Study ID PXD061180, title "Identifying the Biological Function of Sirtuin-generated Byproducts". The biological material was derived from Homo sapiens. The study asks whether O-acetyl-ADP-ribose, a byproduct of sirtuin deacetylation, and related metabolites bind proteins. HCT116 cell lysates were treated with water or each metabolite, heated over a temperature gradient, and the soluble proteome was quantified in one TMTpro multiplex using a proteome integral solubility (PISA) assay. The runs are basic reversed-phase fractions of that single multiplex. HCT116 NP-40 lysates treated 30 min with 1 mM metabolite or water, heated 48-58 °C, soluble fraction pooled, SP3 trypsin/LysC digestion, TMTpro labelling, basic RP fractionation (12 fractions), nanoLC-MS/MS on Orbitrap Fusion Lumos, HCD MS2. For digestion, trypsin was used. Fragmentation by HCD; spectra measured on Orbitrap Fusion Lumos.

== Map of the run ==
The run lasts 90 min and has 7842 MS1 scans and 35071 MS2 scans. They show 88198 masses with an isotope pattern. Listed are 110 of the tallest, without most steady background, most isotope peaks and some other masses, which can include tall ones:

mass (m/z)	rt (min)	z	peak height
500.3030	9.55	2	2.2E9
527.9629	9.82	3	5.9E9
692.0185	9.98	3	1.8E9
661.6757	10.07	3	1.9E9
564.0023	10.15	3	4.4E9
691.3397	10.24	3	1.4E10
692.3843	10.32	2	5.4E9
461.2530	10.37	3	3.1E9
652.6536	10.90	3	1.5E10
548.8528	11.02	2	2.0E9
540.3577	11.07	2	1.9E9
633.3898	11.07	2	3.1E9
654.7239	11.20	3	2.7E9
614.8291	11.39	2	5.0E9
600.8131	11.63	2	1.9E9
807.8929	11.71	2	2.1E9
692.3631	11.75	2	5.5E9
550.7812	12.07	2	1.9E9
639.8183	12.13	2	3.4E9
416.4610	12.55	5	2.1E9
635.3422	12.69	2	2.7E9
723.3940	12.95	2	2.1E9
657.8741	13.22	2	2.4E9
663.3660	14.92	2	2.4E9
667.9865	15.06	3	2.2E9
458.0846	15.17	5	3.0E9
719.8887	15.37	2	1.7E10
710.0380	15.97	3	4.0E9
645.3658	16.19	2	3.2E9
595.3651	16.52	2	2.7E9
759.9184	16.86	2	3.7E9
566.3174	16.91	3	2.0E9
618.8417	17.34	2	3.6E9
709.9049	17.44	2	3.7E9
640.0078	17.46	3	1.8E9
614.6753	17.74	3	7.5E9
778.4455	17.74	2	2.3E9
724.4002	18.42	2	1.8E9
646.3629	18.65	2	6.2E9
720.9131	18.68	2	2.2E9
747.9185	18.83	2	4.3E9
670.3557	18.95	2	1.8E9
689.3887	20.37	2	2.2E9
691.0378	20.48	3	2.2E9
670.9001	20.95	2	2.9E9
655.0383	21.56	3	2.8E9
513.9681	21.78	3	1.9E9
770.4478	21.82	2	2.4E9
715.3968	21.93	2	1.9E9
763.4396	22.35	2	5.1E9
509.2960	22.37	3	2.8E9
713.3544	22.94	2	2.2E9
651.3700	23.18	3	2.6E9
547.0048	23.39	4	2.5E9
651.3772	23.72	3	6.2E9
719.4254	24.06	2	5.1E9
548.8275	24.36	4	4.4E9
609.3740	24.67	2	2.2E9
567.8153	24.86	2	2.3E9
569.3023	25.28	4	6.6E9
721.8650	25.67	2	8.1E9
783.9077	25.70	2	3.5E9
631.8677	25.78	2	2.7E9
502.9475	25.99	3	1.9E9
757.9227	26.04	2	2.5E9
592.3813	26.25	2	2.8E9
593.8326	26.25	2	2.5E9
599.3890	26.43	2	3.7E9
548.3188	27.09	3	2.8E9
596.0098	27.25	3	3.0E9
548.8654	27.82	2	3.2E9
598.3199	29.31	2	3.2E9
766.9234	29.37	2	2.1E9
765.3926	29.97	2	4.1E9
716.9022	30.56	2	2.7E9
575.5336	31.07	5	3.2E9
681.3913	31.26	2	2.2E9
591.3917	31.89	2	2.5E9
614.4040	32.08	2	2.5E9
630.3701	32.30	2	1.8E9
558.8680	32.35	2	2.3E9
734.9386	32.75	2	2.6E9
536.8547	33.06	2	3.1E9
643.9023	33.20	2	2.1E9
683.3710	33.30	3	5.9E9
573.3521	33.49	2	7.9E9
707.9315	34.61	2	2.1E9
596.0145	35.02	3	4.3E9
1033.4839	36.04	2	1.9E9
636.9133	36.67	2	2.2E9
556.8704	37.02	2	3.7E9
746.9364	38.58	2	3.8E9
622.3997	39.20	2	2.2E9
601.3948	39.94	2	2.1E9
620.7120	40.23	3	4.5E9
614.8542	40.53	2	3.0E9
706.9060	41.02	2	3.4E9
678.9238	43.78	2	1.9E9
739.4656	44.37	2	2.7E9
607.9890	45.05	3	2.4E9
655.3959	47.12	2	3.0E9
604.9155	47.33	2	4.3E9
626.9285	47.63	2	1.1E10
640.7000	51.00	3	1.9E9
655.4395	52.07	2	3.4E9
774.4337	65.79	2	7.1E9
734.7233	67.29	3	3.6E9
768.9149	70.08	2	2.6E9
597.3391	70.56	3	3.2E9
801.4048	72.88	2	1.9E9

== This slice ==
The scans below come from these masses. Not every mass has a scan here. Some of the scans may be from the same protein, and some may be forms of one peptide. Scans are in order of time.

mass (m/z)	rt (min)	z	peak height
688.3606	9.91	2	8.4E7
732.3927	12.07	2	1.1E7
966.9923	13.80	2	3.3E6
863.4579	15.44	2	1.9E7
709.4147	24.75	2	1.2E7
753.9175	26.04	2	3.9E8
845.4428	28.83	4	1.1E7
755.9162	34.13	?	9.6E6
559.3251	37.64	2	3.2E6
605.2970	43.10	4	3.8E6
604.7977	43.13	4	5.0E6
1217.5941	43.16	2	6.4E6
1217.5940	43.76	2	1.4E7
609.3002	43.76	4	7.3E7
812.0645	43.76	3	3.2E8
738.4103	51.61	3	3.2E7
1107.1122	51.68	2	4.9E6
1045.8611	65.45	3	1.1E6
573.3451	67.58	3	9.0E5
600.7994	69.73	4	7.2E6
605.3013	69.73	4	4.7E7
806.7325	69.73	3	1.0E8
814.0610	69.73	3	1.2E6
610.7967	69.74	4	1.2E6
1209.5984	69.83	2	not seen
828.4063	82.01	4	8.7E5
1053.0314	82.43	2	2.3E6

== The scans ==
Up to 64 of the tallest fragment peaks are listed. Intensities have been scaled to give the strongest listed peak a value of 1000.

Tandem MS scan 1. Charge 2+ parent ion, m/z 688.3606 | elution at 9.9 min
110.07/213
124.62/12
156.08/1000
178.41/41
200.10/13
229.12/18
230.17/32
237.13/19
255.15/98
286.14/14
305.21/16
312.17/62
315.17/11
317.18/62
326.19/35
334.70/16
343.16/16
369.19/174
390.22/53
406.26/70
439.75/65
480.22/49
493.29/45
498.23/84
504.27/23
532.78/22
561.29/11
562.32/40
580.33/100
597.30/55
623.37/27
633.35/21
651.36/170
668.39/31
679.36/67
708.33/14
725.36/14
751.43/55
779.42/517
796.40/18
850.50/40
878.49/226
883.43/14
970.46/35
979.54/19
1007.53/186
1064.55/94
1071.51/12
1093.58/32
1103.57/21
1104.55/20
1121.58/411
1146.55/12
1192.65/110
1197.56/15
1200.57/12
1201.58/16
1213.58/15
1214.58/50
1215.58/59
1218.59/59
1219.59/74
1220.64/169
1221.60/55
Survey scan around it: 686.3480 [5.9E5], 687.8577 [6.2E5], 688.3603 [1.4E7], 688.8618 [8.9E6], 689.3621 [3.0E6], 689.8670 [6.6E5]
Labelled peaks: 110.07 is immonium H, 156.08 is y1, 200.10 is int. AQ, 229.12 is int. VE, 237.13 is y2-H2O, 255.15 is y2, 286.14 is int. VEG, 305.21 is whole tag, 312.17 is y3, 343.16 is int. VEGG, 369.19 is y4, 406.26 is b1, 480.22 is y5-H2O, 493.29 is b2, 498.23 is y5, 562.32 is b3-H2O, 580.33 is b3, 597.30 is y6, 623.37 is a4, 633.35 is b4-H2O, 651.36 is b4, 679.36 is precursor-H2O++, 708.33 is y7-NH3, 725.36 is y7, 751.43 is a5, 779.42 is b5, 796.40 is y8, 850.50 is a6, 878.49 is b6, 883.43 is y9, 970.46 is y10, 979.54 is a7, 1007.53 is b7, 1064.55 is b8, 1093.58 is a9, 1103.57 is b9-H2O, 1104.55 is b9-NH3, 1121.58 is b9, 1192.65 is a10, 1220.64 is b10
Putative peptide: (+304.21)-TSSAQVEGGVH
Estimated confidence: high
From: Inosine-5'-monophosphate dehydrogenase 2 (IMPDH2, P12268)

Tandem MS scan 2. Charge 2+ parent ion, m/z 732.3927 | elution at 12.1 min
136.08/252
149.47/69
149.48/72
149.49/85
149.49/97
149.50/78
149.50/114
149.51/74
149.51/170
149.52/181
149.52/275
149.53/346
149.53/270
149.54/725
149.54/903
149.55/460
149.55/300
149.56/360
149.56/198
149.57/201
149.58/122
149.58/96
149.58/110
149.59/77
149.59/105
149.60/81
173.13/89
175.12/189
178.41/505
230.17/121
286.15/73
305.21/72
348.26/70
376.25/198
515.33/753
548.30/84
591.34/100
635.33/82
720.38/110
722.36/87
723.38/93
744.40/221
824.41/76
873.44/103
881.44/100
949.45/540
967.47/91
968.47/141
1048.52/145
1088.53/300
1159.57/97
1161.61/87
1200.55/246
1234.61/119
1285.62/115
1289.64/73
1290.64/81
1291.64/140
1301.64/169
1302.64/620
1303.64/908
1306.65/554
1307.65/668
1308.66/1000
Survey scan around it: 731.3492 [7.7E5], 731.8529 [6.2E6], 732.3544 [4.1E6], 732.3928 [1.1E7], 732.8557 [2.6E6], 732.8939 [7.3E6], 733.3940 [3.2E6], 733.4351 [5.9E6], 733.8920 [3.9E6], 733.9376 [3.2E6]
Labelled peaks: 175.12 is y1, 286.15 is y3-NH3, 305.21 is whole tag, 348.26 is a1, 376.25 is b1, 515.33 is y5, 591.34 is b3, 720.38 is b4, 723.38 is precursor-H2O++, 744.40 is y8, 873.44 is y9, 949.45 is b7, 1048.52 is b8, 1088.53 is y11, 1161.61 is b9
Putative peptide: (+304.21)-ASQEGGDVLGAR
Estimated confidence: high
From: Low density lipoprotein receptor adapter protein 1 (LDLRAP1, Q5SW96)

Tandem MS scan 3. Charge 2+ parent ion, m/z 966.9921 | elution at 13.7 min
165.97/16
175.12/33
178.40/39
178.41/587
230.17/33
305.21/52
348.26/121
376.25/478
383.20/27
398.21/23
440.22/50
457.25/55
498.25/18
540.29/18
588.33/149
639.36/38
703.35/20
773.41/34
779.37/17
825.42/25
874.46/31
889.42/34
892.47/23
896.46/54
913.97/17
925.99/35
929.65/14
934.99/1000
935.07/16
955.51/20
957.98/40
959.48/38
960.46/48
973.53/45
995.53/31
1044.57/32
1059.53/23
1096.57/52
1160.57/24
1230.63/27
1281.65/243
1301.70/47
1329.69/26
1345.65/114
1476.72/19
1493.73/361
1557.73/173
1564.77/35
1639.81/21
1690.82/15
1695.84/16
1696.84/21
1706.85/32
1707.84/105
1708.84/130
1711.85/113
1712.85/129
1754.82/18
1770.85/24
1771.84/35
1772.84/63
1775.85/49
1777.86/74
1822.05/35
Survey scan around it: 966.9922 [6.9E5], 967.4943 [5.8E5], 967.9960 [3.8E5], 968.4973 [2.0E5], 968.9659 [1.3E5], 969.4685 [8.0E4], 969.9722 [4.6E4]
Labelled peaks: 175.12 is y1, 305.21 is whole tag, 348.26 is a1, 376.25 is b1, 383.20 is y3-NH3, 440.22 is y4-NH3, 457.25 is y4, 540.29 is y5-CH4SO, 588.33 is b3, 639.36 is y6-CH4SO, 703.35 is y6, 773.41 is b5, 779.37 is y15++, 825.42 is y8-CH4SO, 874.46 is b6, 889.42 is y8, 896.46 is y9-CH4SO, 934.99 is precursor-CH4SO++, 955.51 is b7-H2O, 957.98 is precursor-H2O++, 960.46 is y9, 973.53 is b7, 995.53 is y10-CH4SO, 1044.57 is b8, 1059.53 is y10, 1096.57 is y11-CH4SO, 1160.57 is y11, 1230.63 is b10, 1281.65 is y13-CH4SO, 1301.70 is a11, 1329.69 is b11, 1345.65 is y13, 1476.72 is b12, 1493.73 is y15-CH4SO, 1557.73 is y15
Putative peptide: (+304.21)-APDGQTVAGEVM(+15.99)GPQR
Estimated confidence: high
From: WD repeat-containing protein 44 (WDR44, Q5JSH3)

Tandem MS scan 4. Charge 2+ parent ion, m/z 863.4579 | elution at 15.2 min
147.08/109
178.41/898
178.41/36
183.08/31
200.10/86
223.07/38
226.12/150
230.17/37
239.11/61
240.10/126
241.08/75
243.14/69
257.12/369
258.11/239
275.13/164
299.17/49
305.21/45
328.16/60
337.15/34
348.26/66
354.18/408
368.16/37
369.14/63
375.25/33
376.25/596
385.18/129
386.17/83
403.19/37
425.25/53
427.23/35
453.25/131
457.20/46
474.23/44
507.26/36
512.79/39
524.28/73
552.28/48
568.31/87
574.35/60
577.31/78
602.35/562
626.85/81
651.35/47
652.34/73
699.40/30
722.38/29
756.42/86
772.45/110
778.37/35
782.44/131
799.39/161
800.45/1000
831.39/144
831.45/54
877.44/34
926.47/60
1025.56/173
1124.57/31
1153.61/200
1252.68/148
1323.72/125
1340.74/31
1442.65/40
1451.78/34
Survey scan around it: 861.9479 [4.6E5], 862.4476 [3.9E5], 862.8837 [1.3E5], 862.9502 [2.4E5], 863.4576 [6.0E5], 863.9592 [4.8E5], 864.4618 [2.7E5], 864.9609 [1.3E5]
Labelled peaks: 147.08 is y1, 200.10 is int. AQ, 226.12 is int. PQ, 257.12 is y2-H2O, 258.11 is y2-NH3, 275.13 is y2, 299.17 is int. QVA, 305.21 is whole tag, 328.16 is int. AQQ, 348.26 is a1, 354.18 is int. PQQ, 376.25 is b1, 385.18 is y3-H2O, 386.17 is y3-NH3, 403.19 is y3, 427.23 is int. QQVA, 453.25 is int. PQQV, 457.20 is y4-NH3, 474.23 is y4, 524.28 is int. PQQVA, 552.28 is int. PTPQQ, 574.35 is a3, 602.35 is b3, 651.35 is int. PTPQQV, 652.34 is int. PQQVAQ, 699.40 is b4, 772.45 is a5, 782.44 is b5-H2O, 800.45 is b5, 926.47 is y8, 1025.56 is b7, 1124.57 is y10, 1153.61 is b8, 1252.68 is b9, 1323.72 is b10, 1451.78 is b11
Putative peptide: (+304.21)-APEPTPQQVAQQQ
Estimated confidence: high
From: Chromodomain-helicase-DNA-binding protein 4 (CHD4, Q14839)

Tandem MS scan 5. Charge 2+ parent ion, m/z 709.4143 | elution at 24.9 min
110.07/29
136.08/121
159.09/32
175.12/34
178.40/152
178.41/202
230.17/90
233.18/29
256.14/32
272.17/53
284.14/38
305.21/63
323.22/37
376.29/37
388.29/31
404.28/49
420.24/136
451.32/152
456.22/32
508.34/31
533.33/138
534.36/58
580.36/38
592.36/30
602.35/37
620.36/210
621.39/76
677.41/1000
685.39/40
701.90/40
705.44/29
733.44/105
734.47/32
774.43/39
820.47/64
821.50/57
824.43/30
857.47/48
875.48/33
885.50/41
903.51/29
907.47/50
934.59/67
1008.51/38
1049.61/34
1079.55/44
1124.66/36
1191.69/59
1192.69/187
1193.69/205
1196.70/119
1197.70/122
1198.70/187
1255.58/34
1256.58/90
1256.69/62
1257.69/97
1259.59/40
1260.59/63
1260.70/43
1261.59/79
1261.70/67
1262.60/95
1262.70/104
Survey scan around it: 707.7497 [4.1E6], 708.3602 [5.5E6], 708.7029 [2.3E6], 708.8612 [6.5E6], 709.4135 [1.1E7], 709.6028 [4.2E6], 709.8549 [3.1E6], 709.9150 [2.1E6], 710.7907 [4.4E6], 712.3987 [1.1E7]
Labelled peaks: 305.21 is whole tag, 420.24 is b1, 451.32 is y1, 533.33 is b2, 534.36 is y2-CH4SO, 592.36 is a3, 602.35 is b3-H2O, 620.36 is b3, 621.39 is y3-CH4SO, 677.41 is precursor-CH4SO++, 685.39 is y3, 705.44 is a4, 733.44 is b4, 734.47 is y4-CH4SO, 820.47 is b5, 821.50 is y5-CH4SO, 885.50 is y5, 903.51 is b6-CH4SO, 934.59 is y6-CH4SO
Putative peptide: (+304.21)-DLSLSM(+15.99)K(+304.21)
Estimated confidence: high
From: WD repeat-containing protein 44 (WDR44, Q5JSH3) (or a close relative)

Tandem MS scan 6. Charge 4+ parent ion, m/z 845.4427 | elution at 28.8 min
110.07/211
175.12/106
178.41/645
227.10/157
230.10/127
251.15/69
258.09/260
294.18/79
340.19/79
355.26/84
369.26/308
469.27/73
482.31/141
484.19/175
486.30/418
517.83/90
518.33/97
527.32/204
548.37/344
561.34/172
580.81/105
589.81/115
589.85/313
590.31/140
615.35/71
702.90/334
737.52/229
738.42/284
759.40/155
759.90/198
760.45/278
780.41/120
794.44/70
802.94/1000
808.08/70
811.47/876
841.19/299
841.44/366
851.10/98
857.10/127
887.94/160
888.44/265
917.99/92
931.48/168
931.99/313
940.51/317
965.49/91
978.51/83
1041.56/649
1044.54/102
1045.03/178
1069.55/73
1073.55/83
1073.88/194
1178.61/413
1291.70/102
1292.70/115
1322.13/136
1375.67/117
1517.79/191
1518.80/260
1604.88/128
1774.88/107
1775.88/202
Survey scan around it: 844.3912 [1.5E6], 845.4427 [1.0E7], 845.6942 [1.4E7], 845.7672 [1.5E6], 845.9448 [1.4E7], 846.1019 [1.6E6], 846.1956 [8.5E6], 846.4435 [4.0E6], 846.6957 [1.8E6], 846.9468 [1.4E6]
Labelled peaks: 110.07 is immonium H, 175.12 is y1, 227.10 is int. PE, 230.10 is int. PC(+57.02)-CO, 251.15 is int. LH, 258.09 is int. PC(+57.02), 340.19 is int. PEL, 369.26 is b1++, 469.27 is y4-NH3, 482.31 is b3++, 484.19 is int. EPC(+57.02)P, 486.30 is y4, 517.83 is b4++, 518.33 is b4++ isotope, 561.34 is b5++, 580.81 is y10-H2O++, 589.81 is y10++, 589.85 is b6++, 590.31 is y10++ isotope, 615.35 is y5, 702.90 is b8++, 737.52 is b1, 738.42 is b9++, 759.40 is y13++, 759.90 is y13++ isotope, 794.44 is y7-NH3, 802.94 is b10++, 811.47 is y7, 841.19 is precursor-NH3++++, 841.44 is precursor-NH3++++ isotope, 887.94 is y15++, 888.44 is y15++ isotope, 931.48 is b12++, 931.99 is b12++ isotope, 940.51 is y8, 1041.56 is y9, 1044.54 is b14++, 1045.03 is b14++ isotope, 1178.61 is y10, 1291.70 is y11, 1292.70 is y11 isotope, 1517.79 is y13, 1518.80 is y13 isotope, 1604.88 is b10, 1774.88 is y15, 1775.88 is y15 isotope
Putative peptide: (+304.21)-K(+304.21)PEASGPEAEPC(+57.02)PELHTEPVEPLTR
Estimated confidence: high
From: WD repeat-containing protein 91 (WDR91, A4D1P6)

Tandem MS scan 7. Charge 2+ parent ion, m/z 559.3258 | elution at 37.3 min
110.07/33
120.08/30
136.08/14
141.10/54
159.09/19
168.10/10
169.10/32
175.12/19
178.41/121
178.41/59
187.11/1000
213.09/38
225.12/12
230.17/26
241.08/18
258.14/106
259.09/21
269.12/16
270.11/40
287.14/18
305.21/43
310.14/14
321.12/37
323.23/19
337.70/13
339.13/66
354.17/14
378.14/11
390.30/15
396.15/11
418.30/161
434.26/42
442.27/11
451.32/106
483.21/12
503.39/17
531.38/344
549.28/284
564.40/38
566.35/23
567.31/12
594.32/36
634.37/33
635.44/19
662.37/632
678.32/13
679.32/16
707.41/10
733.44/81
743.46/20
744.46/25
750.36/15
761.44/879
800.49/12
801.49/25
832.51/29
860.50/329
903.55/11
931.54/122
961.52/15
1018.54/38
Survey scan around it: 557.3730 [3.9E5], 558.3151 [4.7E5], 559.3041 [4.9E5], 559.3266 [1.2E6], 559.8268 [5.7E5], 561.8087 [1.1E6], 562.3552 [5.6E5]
Labelled peaks: 169.10 is y2-H2O, 187.11 is y2, 258.14 is y3, 305.21 is whole tag, 434.26 is b1, 549.28 is b2, 634.37 is a3, 662.37 is b3, 733.44 is a4, 761.44 is b4, 832.51 is a5, 860.50 is b5, 903.55 is a6, 931.54 is b6
Putative peptide: (+304.21)-EDLVVAPA
Estimated confidence: high
From: Inosine-5'-monophosphate dehydrogenase 2 (IMPDH2, P12268)

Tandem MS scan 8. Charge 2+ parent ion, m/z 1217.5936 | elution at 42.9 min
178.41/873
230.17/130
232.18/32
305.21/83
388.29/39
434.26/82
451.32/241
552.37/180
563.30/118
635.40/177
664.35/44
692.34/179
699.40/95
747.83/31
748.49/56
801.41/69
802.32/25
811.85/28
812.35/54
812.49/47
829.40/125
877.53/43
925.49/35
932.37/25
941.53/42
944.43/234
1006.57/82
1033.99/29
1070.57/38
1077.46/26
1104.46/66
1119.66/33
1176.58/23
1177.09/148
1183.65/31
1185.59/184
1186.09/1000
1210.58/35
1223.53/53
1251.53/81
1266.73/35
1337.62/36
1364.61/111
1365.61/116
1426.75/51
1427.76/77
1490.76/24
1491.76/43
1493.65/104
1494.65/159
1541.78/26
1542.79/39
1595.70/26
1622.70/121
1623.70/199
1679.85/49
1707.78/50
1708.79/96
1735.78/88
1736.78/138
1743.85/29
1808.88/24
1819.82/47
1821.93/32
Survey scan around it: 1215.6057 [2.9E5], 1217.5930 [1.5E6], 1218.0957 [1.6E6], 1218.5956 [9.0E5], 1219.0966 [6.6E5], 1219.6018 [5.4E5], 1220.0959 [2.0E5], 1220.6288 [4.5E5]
Labelled peaks: 305.21 is whole tag, 434.26 is b1, 451.32 is y1, 552.37 is y2, 563.30 is b2, 635.40 is y3-CH4SO, 664.35 is a3, 692.34 is b3, 699.40 is y3, 748.49 is y4-CH4SO, 801.41 is a4, 811.85 is b10++, 812.35 is b10++ isotope, 812.49 is y4, 829.40 is b4, 877.53 is y5-CH4SO, 941.53 is y5, 944.43 is b5, 1006.57 is y6-CH4SO, 1070.57 is y6, 1104.46 is b6, 1119.66 is y7-CH4SO, 1183.65 is y7, 1185.59 is precursor-CH4SO++, 1223.53 is a7, 1251.53 is b7, 1266.73 is y8-CH4SO, 1364.61 is b8, 1365.61 is b8 isotope, 1426.75 is y9-CH4SO, 1427.76 is y9-CH4SO isotope, 1490.76 is y9, 1491.76 is y9 isotope, 1493.65 is b9, 1494.65 is b9 isotope, 1541.78 is y10-CH4SO, 1542.79 is y10-CH4SO isotope, 1622.70 is b10, 1623.70 is b10 isotope, 1707.78 is a11, 1708.79 is a11 isotope, 1735.78 is b11, 1736.78 is b11 isotope
Putative peptide: (+304.21)-EEEHDC(+57.02)FLEEIM(+15.99)TK(+304.21)
Estimated confidence: high
From: Inosine-5'-monophosphate dehydrogenase 2 (IMPDH2, P12268)

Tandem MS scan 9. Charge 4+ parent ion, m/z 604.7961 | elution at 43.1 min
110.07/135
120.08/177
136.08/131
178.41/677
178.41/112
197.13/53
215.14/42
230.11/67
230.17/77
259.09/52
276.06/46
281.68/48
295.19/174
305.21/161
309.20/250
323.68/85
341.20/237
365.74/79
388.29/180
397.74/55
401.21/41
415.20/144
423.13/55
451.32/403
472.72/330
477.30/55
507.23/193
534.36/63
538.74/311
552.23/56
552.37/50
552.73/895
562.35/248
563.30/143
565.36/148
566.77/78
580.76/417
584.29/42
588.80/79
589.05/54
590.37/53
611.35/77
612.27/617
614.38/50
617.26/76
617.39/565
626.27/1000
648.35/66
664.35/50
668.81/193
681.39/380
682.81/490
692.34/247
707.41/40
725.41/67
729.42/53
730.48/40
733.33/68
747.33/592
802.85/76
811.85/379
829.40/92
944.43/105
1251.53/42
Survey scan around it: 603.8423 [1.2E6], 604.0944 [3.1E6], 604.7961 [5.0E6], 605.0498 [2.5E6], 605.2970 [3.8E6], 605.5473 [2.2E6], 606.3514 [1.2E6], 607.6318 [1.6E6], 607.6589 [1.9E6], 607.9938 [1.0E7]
Against scan 8, the neutral mass is about 18.02 Da lighter. Shared peaks include scan 8's b2, b3, b4, b5, b7, b10++ and y1. Shifted by that mass: that scan's y2 to 534.36, y3 to 681.39.
Labelled peaks: 110.07 is immonium H, 120.08 is immonium F, 259.09 is int. EE, 276.06 is int. DC(+57.02), 305.21 is whole tag, 309.20 is y3-CH4SO++, 341.20 is y3++, 365.74 is y4-CH4SO++, 397.74 is y4++, 415.20 is b4++, 423.13 is int. DC(+57.02)F, 451.32 is y1, 472.72 is b5++, 534.36 is y2, 552.73 is b6++, 563.30 is b2, 588.80 is precursor-CH4SO++++, 589.05 is precursor-CH4SO++++ isotope, 617.26 is b7-H2O++, 617.39 is y3-CH4SO, 626.27 is b7++, 648.35 is y8-NH3++, 664.35 is a3, 681.39 is y3, 682.81 is b8++, 692.34 is b3, 730.48 is y4-CH4SO, 747.33 is b9++, 802.85 is b10-H2O++, 811.85 is b10++, 829.40 is b4, 944.43 is b5, 1251.53 is b7
Putative peptide: (+304.21)-EEEHDC(+57.02)FLEEIM(+15.99)T(-18.01)K(+304.21)
Estimated confidence: fairly high
From: Inosine-5'-monophosphate dehydrogenase 2 (IMPDH2, P12268)

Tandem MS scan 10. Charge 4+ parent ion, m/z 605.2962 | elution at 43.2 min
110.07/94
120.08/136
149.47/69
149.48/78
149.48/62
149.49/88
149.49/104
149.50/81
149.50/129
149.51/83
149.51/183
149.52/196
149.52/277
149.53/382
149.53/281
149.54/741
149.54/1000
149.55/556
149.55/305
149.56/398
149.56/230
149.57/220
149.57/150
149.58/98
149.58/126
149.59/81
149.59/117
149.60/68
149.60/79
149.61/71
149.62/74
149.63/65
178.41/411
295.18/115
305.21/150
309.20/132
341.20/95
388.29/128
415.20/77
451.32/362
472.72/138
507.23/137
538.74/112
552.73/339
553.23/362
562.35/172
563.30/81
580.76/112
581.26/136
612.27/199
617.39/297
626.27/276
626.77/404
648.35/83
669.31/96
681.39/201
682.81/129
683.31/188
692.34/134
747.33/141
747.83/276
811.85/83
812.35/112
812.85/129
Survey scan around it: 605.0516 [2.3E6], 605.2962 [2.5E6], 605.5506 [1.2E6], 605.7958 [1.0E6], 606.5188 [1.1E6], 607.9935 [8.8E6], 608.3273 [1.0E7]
Relative to scan 8, the neutral mass is about 16.02 Da lighter. Recurring here: that scan's b2, b3, b10++ and y1.
Labelled peaks: 110.07 is immonium H, 120.08 is immonium F, 305.21 is whole tag, 415.20 is b4++, 451.32 is y1, 472.72 is b5++, 552.73 is b6++, 553.23 is b6++ isotope, 563.30 is b2, 626.27 is b7++, 626.77 is b7++ isotope, 682.81 is b8++, 683.31 is b8++ isotope, 692.34 is b3, 747.33 is b9++, 811.85 is b10++, 812.35 is b10++ isotope, 812.85 is b10++ 2nd isotope
Putative peptide: (+304.21)-EEEHDC(+57.02)FLEEIMTK(+304.21)
Estimated confidence: fairly high
From: Inosine-5'-monophosphate dehydrogenase 2 (IMPDH2, P12268)

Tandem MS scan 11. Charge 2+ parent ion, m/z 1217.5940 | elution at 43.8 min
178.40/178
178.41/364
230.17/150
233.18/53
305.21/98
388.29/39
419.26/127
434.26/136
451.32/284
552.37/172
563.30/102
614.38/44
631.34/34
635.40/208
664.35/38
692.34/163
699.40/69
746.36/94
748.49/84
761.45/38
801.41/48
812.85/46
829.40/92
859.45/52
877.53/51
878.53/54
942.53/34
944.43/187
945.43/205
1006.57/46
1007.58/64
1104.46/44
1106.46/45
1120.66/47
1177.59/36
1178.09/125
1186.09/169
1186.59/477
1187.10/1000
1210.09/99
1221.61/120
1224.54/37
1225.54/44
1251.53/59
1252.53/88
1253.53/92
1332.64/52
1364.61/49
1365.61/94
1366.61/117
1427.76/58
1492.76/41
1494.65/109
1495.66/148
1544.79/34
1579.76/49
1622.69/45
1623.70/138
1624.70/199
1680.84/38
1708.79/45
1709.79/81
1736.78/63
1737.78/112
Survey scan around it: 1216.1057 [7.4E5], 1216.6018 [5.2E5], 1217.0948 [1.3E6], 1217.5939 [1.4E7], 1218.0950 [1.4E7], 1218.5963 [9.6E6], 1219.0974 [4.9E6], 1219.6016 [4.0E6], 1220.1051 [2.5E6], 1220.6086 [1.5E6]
The same precursor as scan 8. The peaks in common include that scan's b5, b6, b7, b8, b10, y1, y2 and y3.
Labelled peaks: 305.21 is whole tag, 434.26 is b1, 451.32 is y1, 552.37 is y2, 563.30 is b2, 635.40 is y3-CH4SO, 664.35 is a3, 692.34 is b3, 699.40 is y3, 748.49 is y4-CH4SO, 801.41 is a4, 829.40 is b4, 877.53 is y5-CH4SO, 878.53 is y5-CH4SO isotope, 944.43 is b5, 945.43 is b5 isotope, 1006.57 is y6-CH4SO, 1104.46 is b6, 1251.53 is b7, 1252.53 is b7 isotope, 1253.53 is b7 2nd isotope, 1364.61 is b8, 1622.69 is b10
Putative peptide: (+304.21)-EEEHDC(+57.02)FLEEIM(+15.99)TK(+304.21)
Estimated confidence: high
From: Inosine-5'-monophosphate dehydrogenase 2 (IMPDH2, P12268)

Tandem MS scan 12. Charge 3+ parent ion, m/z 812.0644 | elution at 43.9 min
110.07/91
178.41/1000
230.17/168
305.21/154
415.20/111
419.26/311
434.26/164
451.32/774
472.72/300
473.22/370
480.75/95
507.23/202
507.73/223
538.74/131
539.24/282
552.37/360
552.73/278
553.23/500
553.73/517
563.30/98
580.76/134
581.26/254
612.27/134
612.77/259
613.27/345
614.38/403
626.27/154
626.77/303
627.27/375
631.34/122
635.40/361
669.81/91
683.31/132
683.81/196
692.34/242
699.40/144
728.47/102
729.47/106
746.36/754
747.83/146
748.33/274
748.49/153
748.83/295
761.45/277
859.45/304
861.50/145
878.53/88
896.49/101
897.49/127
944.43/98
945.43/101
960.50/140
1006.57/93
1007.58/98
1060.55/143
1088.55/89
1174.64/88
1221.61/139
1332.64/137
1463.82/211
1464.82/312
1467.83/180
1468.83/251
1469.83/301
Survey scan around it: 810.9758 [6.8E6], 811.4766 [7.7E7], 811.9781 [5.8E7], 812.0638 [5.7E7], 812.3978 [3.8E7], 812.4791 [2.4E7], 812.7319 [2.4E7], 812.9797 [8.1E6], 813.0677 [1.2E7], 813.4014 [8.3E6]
Same neutral mass as scan 8, at another charge. The peaks in common include that scan's b1, b2, b3, b5, y1, y2 and y3.
Labelled peaks: 110.07 is immonium H, 305.21 is whole tag, 415.20 is b4++, 434.26 is b1, 451.32 is y1, 472.72 is b5++, 552.37 is y2, 552.73 is b6++, 563.30 is b2, 626.27 is b7++, 635.40 is y3-CH4SO, 692.34 is b3, 699.40 is y3, 748.49 is y4-CH4SO, 944.43 is b5, 945.43 is b5 isotope, 1006.57 is y6-CH4SO, 1007.58 is y6-CH4SO isotope
Putative peptide: (+304.21)-EEEHDC(+57.02)FLEEIM(+15.99)TK(+304.21)
Estimated confidence: high
From: Inosine-5'-monophosphate dehydrogenase 2 (IMPDH2, P12268)

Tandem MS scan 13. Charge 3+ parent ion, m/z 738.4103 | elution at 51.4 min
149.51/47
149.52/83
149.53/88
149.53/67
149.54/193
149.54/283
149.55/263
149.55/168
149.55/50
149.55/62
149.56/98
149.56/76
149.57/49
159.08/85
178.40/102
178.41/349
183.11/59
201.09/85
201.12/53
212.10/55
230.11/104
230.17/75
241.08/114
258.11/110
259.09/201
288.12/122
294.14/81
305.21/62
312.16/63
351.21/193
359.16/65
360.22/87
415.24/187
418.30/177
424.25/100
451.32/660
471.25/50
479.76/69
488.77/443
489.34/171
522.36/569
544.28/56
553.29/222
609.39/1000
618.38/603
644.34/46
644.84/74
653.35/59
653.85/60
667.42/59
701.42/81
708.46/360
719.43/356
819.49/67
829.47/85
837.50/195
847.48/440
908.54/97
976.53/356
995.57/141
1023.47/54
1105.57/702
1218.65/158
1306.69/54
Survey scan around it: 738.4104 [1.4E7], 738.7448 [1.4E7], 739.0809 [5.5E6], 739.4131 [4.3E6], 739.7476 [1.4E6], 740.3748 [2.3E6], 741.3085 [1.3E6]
Labelled peaks: 159.08 is int. SA, 183.11 is int. IS-H2O, 201.09 is int. AE, 201.12 is int. IS, 212.10 is int. TQ-H2O, 230.11 is int. TQ, 241.08 is int. EE-H2O, 258.11 is int. QE, 259.09 is int. EE, 288.12 is int. SAE, 305.21 is whole tag, 359.16 is int. ETQ, 418.30 is b1, 451.32 is y1, 489.34 is b2, 522.36 is y2, 609.39 is y3, 618.38 is b3, 701.42 is b4-H2O, 708.46 is y4, 719.43 is b4, 819.49 is y5-H2O, 829.47 is b5-H2O, 837.50 is y5, 847.48 is b5, 908.54 is y6, 976.53 is b6, 995.57 is y7, 1105.57 is b7, 1218.65 is b8
Putative peptide: (+304.21)-LAETQEEISAEVSAK(+304.21)
Estimated confidence: high
From: Putative RNA-binding protein Luc7-like 1 (LUC7L, Q9NQ29)

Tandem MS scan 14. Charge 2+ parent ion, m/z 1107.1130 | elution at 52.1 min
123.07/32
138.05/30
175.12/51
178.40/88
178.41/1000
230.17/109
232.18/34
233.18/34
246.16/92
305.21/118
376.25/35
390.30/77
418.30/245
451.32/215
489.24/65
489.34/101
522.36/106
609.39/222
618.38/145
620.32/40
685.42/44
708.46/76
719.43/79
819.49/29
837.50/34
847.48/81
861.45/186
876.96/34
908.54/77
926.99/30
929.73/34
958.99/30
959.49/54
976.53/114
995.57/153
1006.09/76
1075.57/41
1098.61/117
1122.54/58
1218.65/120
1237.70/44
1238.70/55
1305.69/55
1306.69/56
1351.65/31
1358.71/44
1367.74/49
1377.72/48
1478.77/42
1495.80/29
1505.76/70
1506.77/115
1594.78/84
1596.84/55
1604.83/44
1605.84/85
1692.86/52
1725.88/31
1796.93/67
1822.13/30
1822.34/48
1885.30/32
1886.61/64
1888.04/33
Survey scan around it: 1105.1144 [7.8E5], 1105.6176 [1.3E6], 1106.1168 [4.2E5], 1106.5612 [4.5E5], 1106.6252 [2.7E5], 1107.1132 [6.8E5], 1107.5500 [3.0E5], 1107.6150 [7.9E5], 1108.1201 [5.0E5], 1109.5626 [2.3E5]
The same neutral mass as scan 13, at another charge. Shared peaks include that scan's b8, y1, y2, y3, y4, y5, y6 and y7.
Labelled peaks: 305.21 is whole tag, 390.30 is a1, 418.30 is b1, 451.32 is y1, 489.34 is b2, 522.36 is y2, 609.39 is y3, 618.38 is b3, 708.46 is y4, 719.43 is b4, 819.49 is y5-H2O, 837.50 is y5, 847.48 is b5, 908.54 is y6, 959.49 is b6-NH3, 976.53 is b6, 995.57 is y7, 1098.61 is precursor-NH3++, 1218.65 is b8, 1237.70 is y9, 1238.70 is y9 isotope, 1305.69 is b9, 1306.69 is b9 isotope, 1358.71 is b10-H2O, 1505.76 is b11, 1506.77 is b11 isotope, 1604.83 is b12
Putative peptide: (+304.21)-LAETQEEISAEVSAK(+304.21)
Estimated confidence: high
From: Putative RNA-binding protein Luc7-like 1 (LUC7L, Q9NQ29)

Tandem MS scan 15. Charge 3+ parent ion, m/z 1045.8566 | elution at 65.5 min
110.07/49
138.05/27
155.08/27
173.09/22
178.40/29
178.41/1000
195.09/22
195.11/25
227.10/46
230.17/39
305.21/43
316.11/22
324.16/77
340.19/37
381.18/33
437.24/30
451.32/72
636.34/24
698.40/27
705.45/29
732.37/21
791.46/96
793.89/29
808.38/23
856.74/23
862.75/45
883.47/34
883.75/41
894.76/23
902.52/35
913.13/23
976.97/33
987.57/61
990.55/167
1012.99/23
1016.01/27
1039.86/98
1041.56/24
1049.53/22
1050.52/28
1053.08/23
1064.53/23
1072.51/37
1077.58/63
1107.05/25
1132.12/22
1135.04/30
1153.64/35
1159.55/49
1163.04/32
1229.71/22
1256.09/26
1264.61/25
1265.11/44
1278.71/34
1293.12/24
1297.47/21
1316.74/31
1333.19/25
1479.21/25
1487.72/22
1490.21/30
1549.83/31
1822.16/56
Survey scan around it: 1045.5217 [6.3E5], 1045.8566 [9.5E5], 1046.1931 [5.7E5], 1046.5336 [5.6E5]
Labelled peaks: nothing assigned
Putative peptide: unassigned

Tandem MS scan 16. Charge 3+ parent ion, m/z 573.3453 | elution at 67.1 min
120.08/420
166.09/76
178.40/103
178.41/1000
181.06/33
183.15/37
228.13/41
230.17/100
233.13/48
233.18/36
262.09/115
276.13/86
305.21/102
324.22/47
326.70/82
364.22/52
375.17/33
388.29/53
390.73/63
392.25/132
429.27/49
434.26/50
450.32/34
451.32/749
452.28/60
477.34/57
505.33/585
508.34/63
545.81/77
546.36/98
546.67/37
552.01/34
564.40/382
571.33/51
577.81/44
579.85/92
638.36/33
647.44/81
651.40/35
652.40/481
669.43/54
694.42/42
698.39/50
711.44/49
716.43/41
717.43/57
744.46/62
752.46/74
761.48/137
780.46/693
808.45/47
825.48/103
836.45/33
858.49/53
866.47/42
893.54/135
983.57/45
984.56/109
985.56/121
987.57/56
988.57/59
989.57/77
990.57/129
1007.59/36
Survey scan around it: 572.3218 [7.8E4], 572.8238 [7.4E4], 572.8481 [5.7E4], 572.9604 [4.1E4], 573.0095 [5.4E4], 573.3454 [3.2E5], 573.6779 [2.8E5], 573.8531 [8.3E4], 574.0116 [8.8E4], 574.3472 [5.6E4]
Labelled peaks: 120.08 is immonium F, 228.13 is int. IN, 262.09 is int. NM(+15.99), 276.13 is int. FQ, 305.21 is whole tag, 375.17 is int. INM(+15.99), 392.25 is b1, 451.32 is y1, 477.34 is a2, 505.33 is b2, 552.01 is precursor-CH4SO+++, 564.40 is y2, 647.44 is y3-CH4SO, 652.40 is b3, 694.42 is y3-NH3, 711.44 is y3, 752.46 is a4, 761.48 is y4-CH4SO, 780.46 is b4, 808.45 is y4-NH3, 825.48 is y4, 893.54 is b5, 989.57 is b6-H2O, 1007.59 is b6
Putative peptide: (+304.21)-SIFQINM(+15.99)IK(+304.21)
Estimated confidence: high
From: Inosine-5'-monophosphate dehydrogenase 2 (IMPDH2, P12268)

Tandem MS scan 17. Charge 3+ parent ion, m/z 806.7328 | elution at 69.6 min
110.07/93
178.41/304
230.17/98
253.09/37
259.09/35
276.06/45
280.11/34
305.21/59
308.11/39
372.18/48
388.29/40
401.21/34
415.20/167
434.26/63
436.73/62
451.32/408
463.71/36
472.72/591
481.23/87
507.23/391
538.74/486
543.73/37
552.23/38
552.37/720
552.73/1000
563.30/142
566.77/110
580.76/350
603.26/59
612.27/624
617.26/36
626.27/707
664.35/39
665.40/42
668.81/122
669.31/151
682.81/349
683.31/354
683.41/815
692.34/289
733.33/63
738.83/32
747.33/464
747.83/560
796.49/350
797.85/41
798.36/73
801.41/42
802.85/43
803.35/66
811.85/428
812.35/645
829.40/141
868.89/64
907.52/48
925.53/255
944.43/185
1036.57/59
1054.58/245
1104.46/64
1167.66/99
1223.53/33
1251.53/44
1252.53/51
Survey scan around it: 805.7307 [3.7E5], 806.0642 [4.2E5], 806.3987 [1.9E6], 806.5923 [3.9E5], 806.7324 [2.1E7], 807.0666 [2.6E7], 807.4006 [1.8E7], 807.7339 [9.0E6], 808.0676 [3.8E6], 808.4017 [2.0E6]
The same neutral mass as scan 10, at another charge, but 26 min later. The peaks in common include scan 10's b4++, b5++, b6++, b7++, b8++, b9++, b10++ and y1.
Labelled peaks: 110.07 is immonium H, 253.09 is int. HD, 259.09 is int. EE, 276.06 is int. DC(+57.02), 280.11 is int. C(+57.02)F-CO, 305.21 is whole tag, 308.11 is int. C(+57.02)F, 372.18 is int. LEE, 415.20 is b4++, 434.26 is b1, 451.32 is y1, 463.71 is b5-H2O++, 472.72 is b5++, 543.73 is b6-H2O++, 552.37 is y2, 552.73 is b6++, 563.30 is b2, 617.26 is b7-H2O++, 626.27 is b7++, 664.35 is a3, 665.40 is y3-H2O, 682.81 is b8++, 683.31 is b8++ isotope, 683.41 is y3, 692.34 is b3, 747.33 is b9++, 747.83 is b9++ isotope, 796.49 is y4, 801.41 is a4, 802.85 is b10-H2O++, 803.35 is b10-H2O++ isotope, 811.85 is b10++, 812.35 is b10++ isotope, 829.40 is b4, 907.52 is y5-H2O, 925.53 is y5, 944.43 is b5, 1036.57 is y6-H2O, 1054.58 is y6, 1104.46 is b6, 1167.66 is y7, 1223.53 is a7, 1251.53 is b7, 1252.53 is b7 isotope
Putative peptide: (+304.21)-EEEHDC(+57.02)FLEEIMTK(+304.21)
Estimated confidence: high
From: Inosine-5'-monophosphate dehydrogenase 2 (IMPDH2, P12268)

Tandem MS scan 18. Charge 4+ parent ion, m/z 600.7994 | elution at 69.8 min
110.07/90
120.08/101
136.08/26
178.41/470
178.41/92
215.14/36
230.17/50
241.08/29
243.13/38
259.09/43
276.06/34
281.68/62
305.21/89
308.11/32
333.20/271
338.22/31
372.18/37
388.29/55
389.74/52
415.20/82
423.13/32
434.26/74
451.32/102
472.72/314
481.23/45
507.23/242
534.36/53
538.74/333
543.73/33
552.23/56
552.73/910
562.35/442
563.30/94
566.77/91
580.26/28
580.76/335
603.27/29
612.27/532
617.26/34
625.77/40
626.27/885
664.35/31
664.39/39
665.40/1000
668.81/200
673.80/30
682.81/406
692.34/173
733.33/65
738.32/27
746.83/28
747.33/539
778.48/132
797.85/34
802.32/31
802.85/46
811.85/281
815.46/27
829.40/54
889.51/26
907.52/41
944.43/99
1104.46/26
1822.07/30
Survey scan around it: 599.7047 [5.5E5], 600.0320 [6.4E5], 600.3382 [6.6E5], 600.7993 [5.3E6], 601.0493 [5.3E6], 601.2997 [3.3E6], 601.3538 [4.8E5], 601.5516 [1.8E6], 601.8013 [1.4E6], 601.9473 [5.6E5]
Against scan 9, this peptide measures about 15.99 Da lighter. Recurring here: scan 9's b5++, b6++, b7++, b8++, b9++, b10++, y1 and y2. Shifted by that mass, divided by the ion's charge: that scan's y3 to 665.40, y3++ to 333.20, y4++ to 389.74.
Labelled peaks: 110.07 is immonium H, 120.08 is immonium F, 215.14 is int. LE-CO, 241.08 is int. EE-H2O, 243.13 is int. LE, 259.09 is int. EE, 276.06 is int. DC(+57.02), 305.21 is whole tag, 308.11 is int. C(+57.02)F, 333.20 is y3++, 372.18 is int. LEE, 389.74 is y4++, 415.20 is b4++, 423.13 is int. DC(+57.02)F, 434.26 is b1, 451.32 is y1, 472.72 is b5++, 534.36 is y2, 543.73 is b6-H2O++, 552.73 is b6++, 563.30 is b2, 617.26 is b7-H2O++, 626.27 is b7++, 664.35 is a3, 665.40 is y3, 673.80 is b8-H2O++, 682.81 is b8++, 692.34 is b3, 738.32 is b9-H2O++, 747.33 is b9++, 778.48 is y4, 802.85 is b10-H2O++, 811.85 is b10++, 829.40 is b4, 889.51 is y5-H2O, 907.52 is y5, 944.43 is b5, 1104.46 is b6
Putative peptide: (+304.21)-EEEHDC(+57.02)FLEEIMT(-18.01)K(+304.21)
Estimated confidence: fairly high
From: Inosine-5'-monophosphate dehydrogenase 2 (IMPDH2, P12268)

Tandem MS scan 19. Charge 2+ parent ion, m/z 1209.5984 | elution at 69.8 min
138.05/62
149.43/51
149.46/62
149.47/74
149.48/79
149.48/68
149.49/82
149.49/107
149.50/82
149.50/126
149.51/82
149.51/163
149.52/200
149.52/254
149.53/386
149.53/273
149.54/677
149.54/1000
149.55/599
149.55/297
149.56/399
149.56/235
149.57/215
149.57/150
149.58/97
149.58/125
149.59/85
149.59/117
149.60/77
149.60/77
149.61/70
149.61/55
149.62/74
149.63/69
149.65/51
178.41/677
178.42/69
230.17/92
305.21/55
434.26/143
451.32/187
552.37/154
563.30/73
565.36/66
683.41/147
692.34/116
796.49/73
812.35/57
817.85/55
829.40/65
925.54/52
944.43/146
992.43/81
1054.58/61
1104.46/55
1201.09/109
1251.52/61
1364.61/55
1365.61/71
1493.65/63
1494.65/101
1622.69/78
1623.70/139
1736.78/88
The same neutral mass as scan 17, in a different charge state and at about the same time. The peaks in common include scan 17's b6, b7, y1, y2, y3, y4, y5 and y6.
Labelled peaks: 305.21 is whole tag, 434.26 is b1, 451.32 is y1, 552.37 is y2, 563.30 is b2, 683.41 is y3, 692.34 is b3, 796.49 is y4, 829.40 is b4, 925.54 is y5, 944.43 is b5, 1054.58 is y6, 1104.46 is b6, 1201.09 is precursor-NH3++, 1251.52 is b7, 1364.61 is b8, 1365.61 is b8 isotope, 1493.65 is b9, 1494.65 is b9 isotope, 1622.69 is b10, 1623.70 is b10 isotope
Putative peptide: (+304.21)-EEEHDC(+57.02)FLEEIMTK(+304.21)
Estimated confidence: high
From: Inosine-5'-monophosphate dehydrogenase 2 (IMPDH2, P12268)

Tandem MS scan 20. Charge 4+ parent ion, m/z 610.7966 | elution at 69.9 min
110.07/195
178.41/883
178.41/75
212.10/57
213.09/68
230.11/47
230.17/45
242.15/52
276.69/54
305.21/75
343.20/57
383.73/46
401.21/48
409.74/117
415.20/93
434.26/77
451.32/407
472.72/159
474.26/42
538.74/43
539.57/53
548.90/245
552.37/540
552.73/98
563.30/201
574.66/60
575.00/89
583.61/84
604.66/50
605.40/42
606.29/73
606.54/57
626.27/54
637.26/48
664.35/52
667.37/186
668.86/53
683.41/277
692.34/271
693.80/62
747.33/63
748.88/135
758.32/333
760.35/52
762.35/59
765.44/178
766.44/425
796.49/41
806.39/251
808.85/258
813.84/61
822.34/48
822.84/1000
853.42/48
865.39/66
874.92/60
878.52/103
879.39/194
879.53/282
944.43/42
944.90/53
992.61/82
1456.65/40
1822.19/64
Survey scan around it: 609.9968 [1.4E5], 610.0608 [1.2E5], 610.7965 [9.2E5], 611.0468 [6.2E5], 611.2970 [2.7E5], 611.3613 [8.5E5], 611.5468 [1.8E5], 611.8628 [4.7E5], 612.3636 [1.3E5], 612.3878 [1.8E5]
Relative to scan 19, this peptide measures about 21.98 Da heavier. Recurring here: scan 19's b1, b2, b3, b5, y1, y2, y3 and y4.
Labelled peaks: 110.07 is immonium H, 276.69 is y2++, 305.21 is whole tag, 415.20 is b4++, 434.26 is b1, 451.32 is y1, 472.72 is b5++, 474.26 is y5++, 552.37 is y2, 552.73 is b6++, 563.30 is b2, 583.61 is y11+++, 606.29 is precursor-H2O++++, 606.54 is precursor-NH3++++, 626.27 is b7++, 664.35 is a3, 668.86 is y8++, 683.41 is y3, 692.34 is b3, 747.33 is b9++, 748.88 is y9++, 796.49 is y4, 806.39 is y10++, 813.84 is b10-H2O++, 822.84 is b10++, 874.92 is y11++, 879.39 is b11++, 944.43 is b5, 944.90 is b12++
Putative peptide: (+304.21)-EEEHDC(+57.02)FLEEIMTK(+304.21) plus a sodium ion in place of a proton (+21.982 Da), site not determined
Estimated confidence: fairly high
From: Inosine-5'-monophosphate dehydrogenase 2 (IMPDH2, P12268)

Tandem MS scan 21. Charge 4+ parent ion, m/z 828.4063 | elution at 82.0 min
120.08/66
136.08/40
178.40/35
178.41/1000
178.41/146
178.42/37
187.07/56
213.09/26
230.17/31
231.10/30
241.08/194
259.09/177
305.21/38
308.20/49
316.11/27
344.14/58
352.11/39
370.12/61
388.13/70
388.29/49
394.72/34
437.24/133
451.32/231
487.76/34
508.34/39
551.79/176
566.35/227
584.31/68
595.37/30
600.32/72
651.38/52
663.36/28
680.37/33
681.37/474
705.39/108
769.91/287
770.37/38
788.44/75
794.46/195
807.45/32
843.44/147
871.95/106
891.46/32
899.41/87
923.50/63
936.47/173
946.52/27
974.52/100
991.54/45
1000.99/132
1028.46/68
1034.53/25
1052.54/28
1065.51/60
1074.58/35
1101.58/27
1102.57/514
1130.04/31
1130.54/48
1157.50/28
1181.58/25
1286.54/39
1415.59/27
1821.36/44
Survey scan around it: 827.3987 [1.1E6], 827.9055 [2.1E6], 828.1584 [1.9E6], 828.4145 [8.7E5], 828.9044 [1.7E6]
Labelled peaks: 120.08 is immonium F, 187.07 is int. GE, 231.10 is int. EE-CO, 241.08 is int. EE-H2O, 259.09 is int. EE, 305.21 is whole tag, 308.20 is int. PPL, 316.11 is int. GEE, 344.14 is int. IDD, 370.12 is int. EEE-H2O, 388.13 is int. EEE, 394.72 is b4++, 437.24 is int. PPLE, 451.32 is y1, 487.76 is b5++, 551.79 is b6++, 566.35 is y2, 584.31 is int. PPLEF, 600.32 is b7++, 651.38 is b3, 663.36 is y3-H2O, 681.37 is y3, 705.39 is b9++, 769.91 is b10++, 788.44 is b4, 794.46 is y4, 843.44 is b11++, 871.95 is b12++, 923.50 is y5, 936.47 is b13++, 946.52 is a5, 974.52 is b5, 1000.99 is b14++, 1034.53 is y6-H2O, 1052.54 is y6, 1065.51 is b15++, 1074.58 is a6, 1102.57 is b6, 1130.04 is b16++, 1130.54 is b16++ isotope, 1181.58 is y7
Putative peptide: (+304.21)-QAFHWQPPLEFGEEEEEEIDDK(+304.21)
Estimated confidence: high
From: NK-tumor recognition protein (NKTR, P30414)

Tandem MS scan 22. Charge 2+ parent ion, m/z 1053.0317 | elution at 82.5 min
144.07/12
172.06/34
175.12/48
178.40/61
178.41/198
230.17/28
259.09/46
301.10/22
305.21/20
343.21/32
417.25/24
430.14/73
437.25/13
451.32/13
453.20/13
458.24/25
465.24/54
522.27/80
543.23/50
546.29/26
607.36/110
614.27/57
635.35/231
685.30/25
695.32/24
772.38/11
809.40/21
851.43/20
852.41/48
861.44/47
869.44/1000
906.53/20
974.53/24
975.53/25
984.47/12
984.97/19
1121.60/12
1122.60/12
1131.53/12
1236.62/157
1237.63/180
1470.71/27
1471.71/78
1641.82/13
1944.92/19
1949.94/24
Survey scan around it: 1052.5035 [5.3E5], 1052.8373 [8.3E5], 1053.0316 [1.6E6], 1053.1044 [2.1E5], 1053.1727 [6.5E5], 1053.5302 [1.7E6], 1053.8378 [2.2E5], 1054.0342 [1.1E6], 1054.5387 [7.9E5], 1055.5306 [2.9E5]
Labelled peaks: 175.12 is y1, 259.09 is int. EE, 305.21 is whole tag, 417.25 is y3, 437.25 is a1, 453.20 is int. PPEE, 465.24 is b1, 522.27 is b2, 546.29 is y4, 607.36 is a3, 635.35 is b3, 695.32 is int. PPEELE, 772.38 is y6, 851.43 is y7-H2O, 852.41 is y7-NH3, 861.44 is b5, 869.44 is y7, 974.53 is b6, 975.53 is b6 isotope, 984.47 is y8, 1121.60 is b7, 1122.60 is b7 isotope, 1131.53 is y9, 1236.62 is b8, 1237.63 is b8 isotope, 1470.71 is y12
Putative peptide: (+304.21)-C(+57.02)GLPEIFDPPEELER
Estimated confidence: high
From: NAD-dependent protein deacylase sirtuin-6 (SIRT6, Q8N6T7)

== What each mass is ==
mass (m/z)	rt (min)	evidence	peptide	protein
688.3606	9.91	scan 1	(+304.21)-TSSAQVEGGVH	IMPDH2
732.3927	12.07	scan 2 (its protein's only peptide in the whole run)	(+304.21)-ASQEGGDVLGAR	LDLRAP1 (rests on one peptide)
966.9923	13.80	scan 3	(+304.21)-APDGQTVAGEVM(+15.99)GPQR	WDR44
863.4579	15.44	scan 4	(+304.21)-APEPTPQQVAQQQ	CHD4
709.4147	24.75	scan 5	(+304.21)-DLSLSM(+15.99)K(+304.21)	WDR44 (or a close relative)
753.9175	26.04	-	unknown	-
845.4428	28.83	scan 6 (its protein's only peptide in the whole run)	(+304.21)-K(+304.21)PEASGPEAEPC(+57.02)PELHTEPVEPLTR	WDR91 (rests on one peptide)
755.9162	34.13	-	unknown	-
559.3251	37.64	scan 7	(+304.21)-EDLVVAPA	IMPDH2
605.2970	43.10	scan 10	(+304.21)-EEEHDC(+57.02)FLEEIMTK(+304.21)	IMPDH2
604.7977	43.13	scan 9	(+304.21)-EEEHDC(+57.02)FLEEIM(+15.99)T(-18.01)K(+304.21)	IMPDH2
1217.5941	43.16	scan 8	(+304.21)-EEEHDC(+57.02)FLEEIM(+15.99)TK(+304.21)	IMPDH2
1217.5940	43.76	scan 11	(+304.21)-EEEHDC(+57.02)FLEEIM(+15.99)TK(+304.21)	IMPDH2
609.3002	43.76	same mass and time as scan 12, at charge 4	(+304.21)-EEEHDC(+57.02)FLEEIM(+15.99)TK(+304.21)	IMPDH2
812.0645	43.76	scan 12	(+304.21)-EEEHDC(+57.02)FLEEIM(+15.99)TK(+304.21)	IMPDH2
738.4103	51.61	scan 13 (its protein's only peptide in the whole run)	(+304.21)-LAETQEEISAEVSAK(+304.21)	LUC7L (rests on one peptide)
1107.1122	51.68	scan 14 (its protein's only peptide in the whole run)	(+304.21)-LAETQEEISAEVSAK(+304.21)	LUC7L (rests on one peptide)
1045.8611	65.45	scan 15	unknown	-
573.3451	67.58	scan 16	(+304.21)-SIFQINM(+15.99)IK(+304.21)	IMPDH2
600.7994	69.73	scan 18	(+304.21)-EEEHDC(+57.02)FLEEIMT(-18.01)K(+304.21)	IMPDH2
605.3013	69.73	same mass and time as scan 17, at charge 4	(+304.21)-EEEHDC(+57.02)FLEEIMTK(+304.21)	IMPDH2
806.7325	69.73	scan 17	(+304.21)-EEEHDC(+57.02)FLEEIMTK(+304.21)	IMPDH2
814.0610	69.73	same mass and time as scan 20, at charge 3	(+304.21)-EEEHDC(+57.02)FLEEIMTK(+304.21) with a sodium ion in place of a proton (+21.982 Da); the site is not settled	IMPDH2
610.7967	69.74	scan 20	(+304.21)-EEEHDC(+57.02)FLEEIMTK(+304.21) plus a sodium ion in place of a proton (+21.982 Da), site not determined	IMPDH2
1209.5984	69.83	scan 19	(+304.21)-EEEHDC(+57.02)FLEEIMTK(+304.21)	IMPDH2
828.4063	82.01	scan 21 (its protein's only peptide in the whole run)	(+304.21)-QAFHWQPPLEFGEEEEEEIDDK(+304.21)	NKTR (rests on one peptide)
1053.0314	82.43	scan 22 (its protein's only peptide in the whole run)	(+304.21)-C(+57.02)GLPEIFDPPEELER	SIRT6 (rests on one peptide)

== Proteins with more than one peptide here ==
- Scans 1, 7, 8, 9, 10, 11, 12, 16, 17, 18, 19 and 20: 4 peptides of Inosine-5'-monophosphate dehydrogenase 2 (IMPDH2, P12268). These scans cover residues 168-181, 183-190, 280-288 and 494-504 of its 514 residues.
- Scans 3 and 5: 2 peptides of WD repeat-containing protein 44 (WDR44, Q5JSH3). These scans cover residues 324-339 and 773-779 of its 913 residues. 1 of the peptides could also come from a close relative.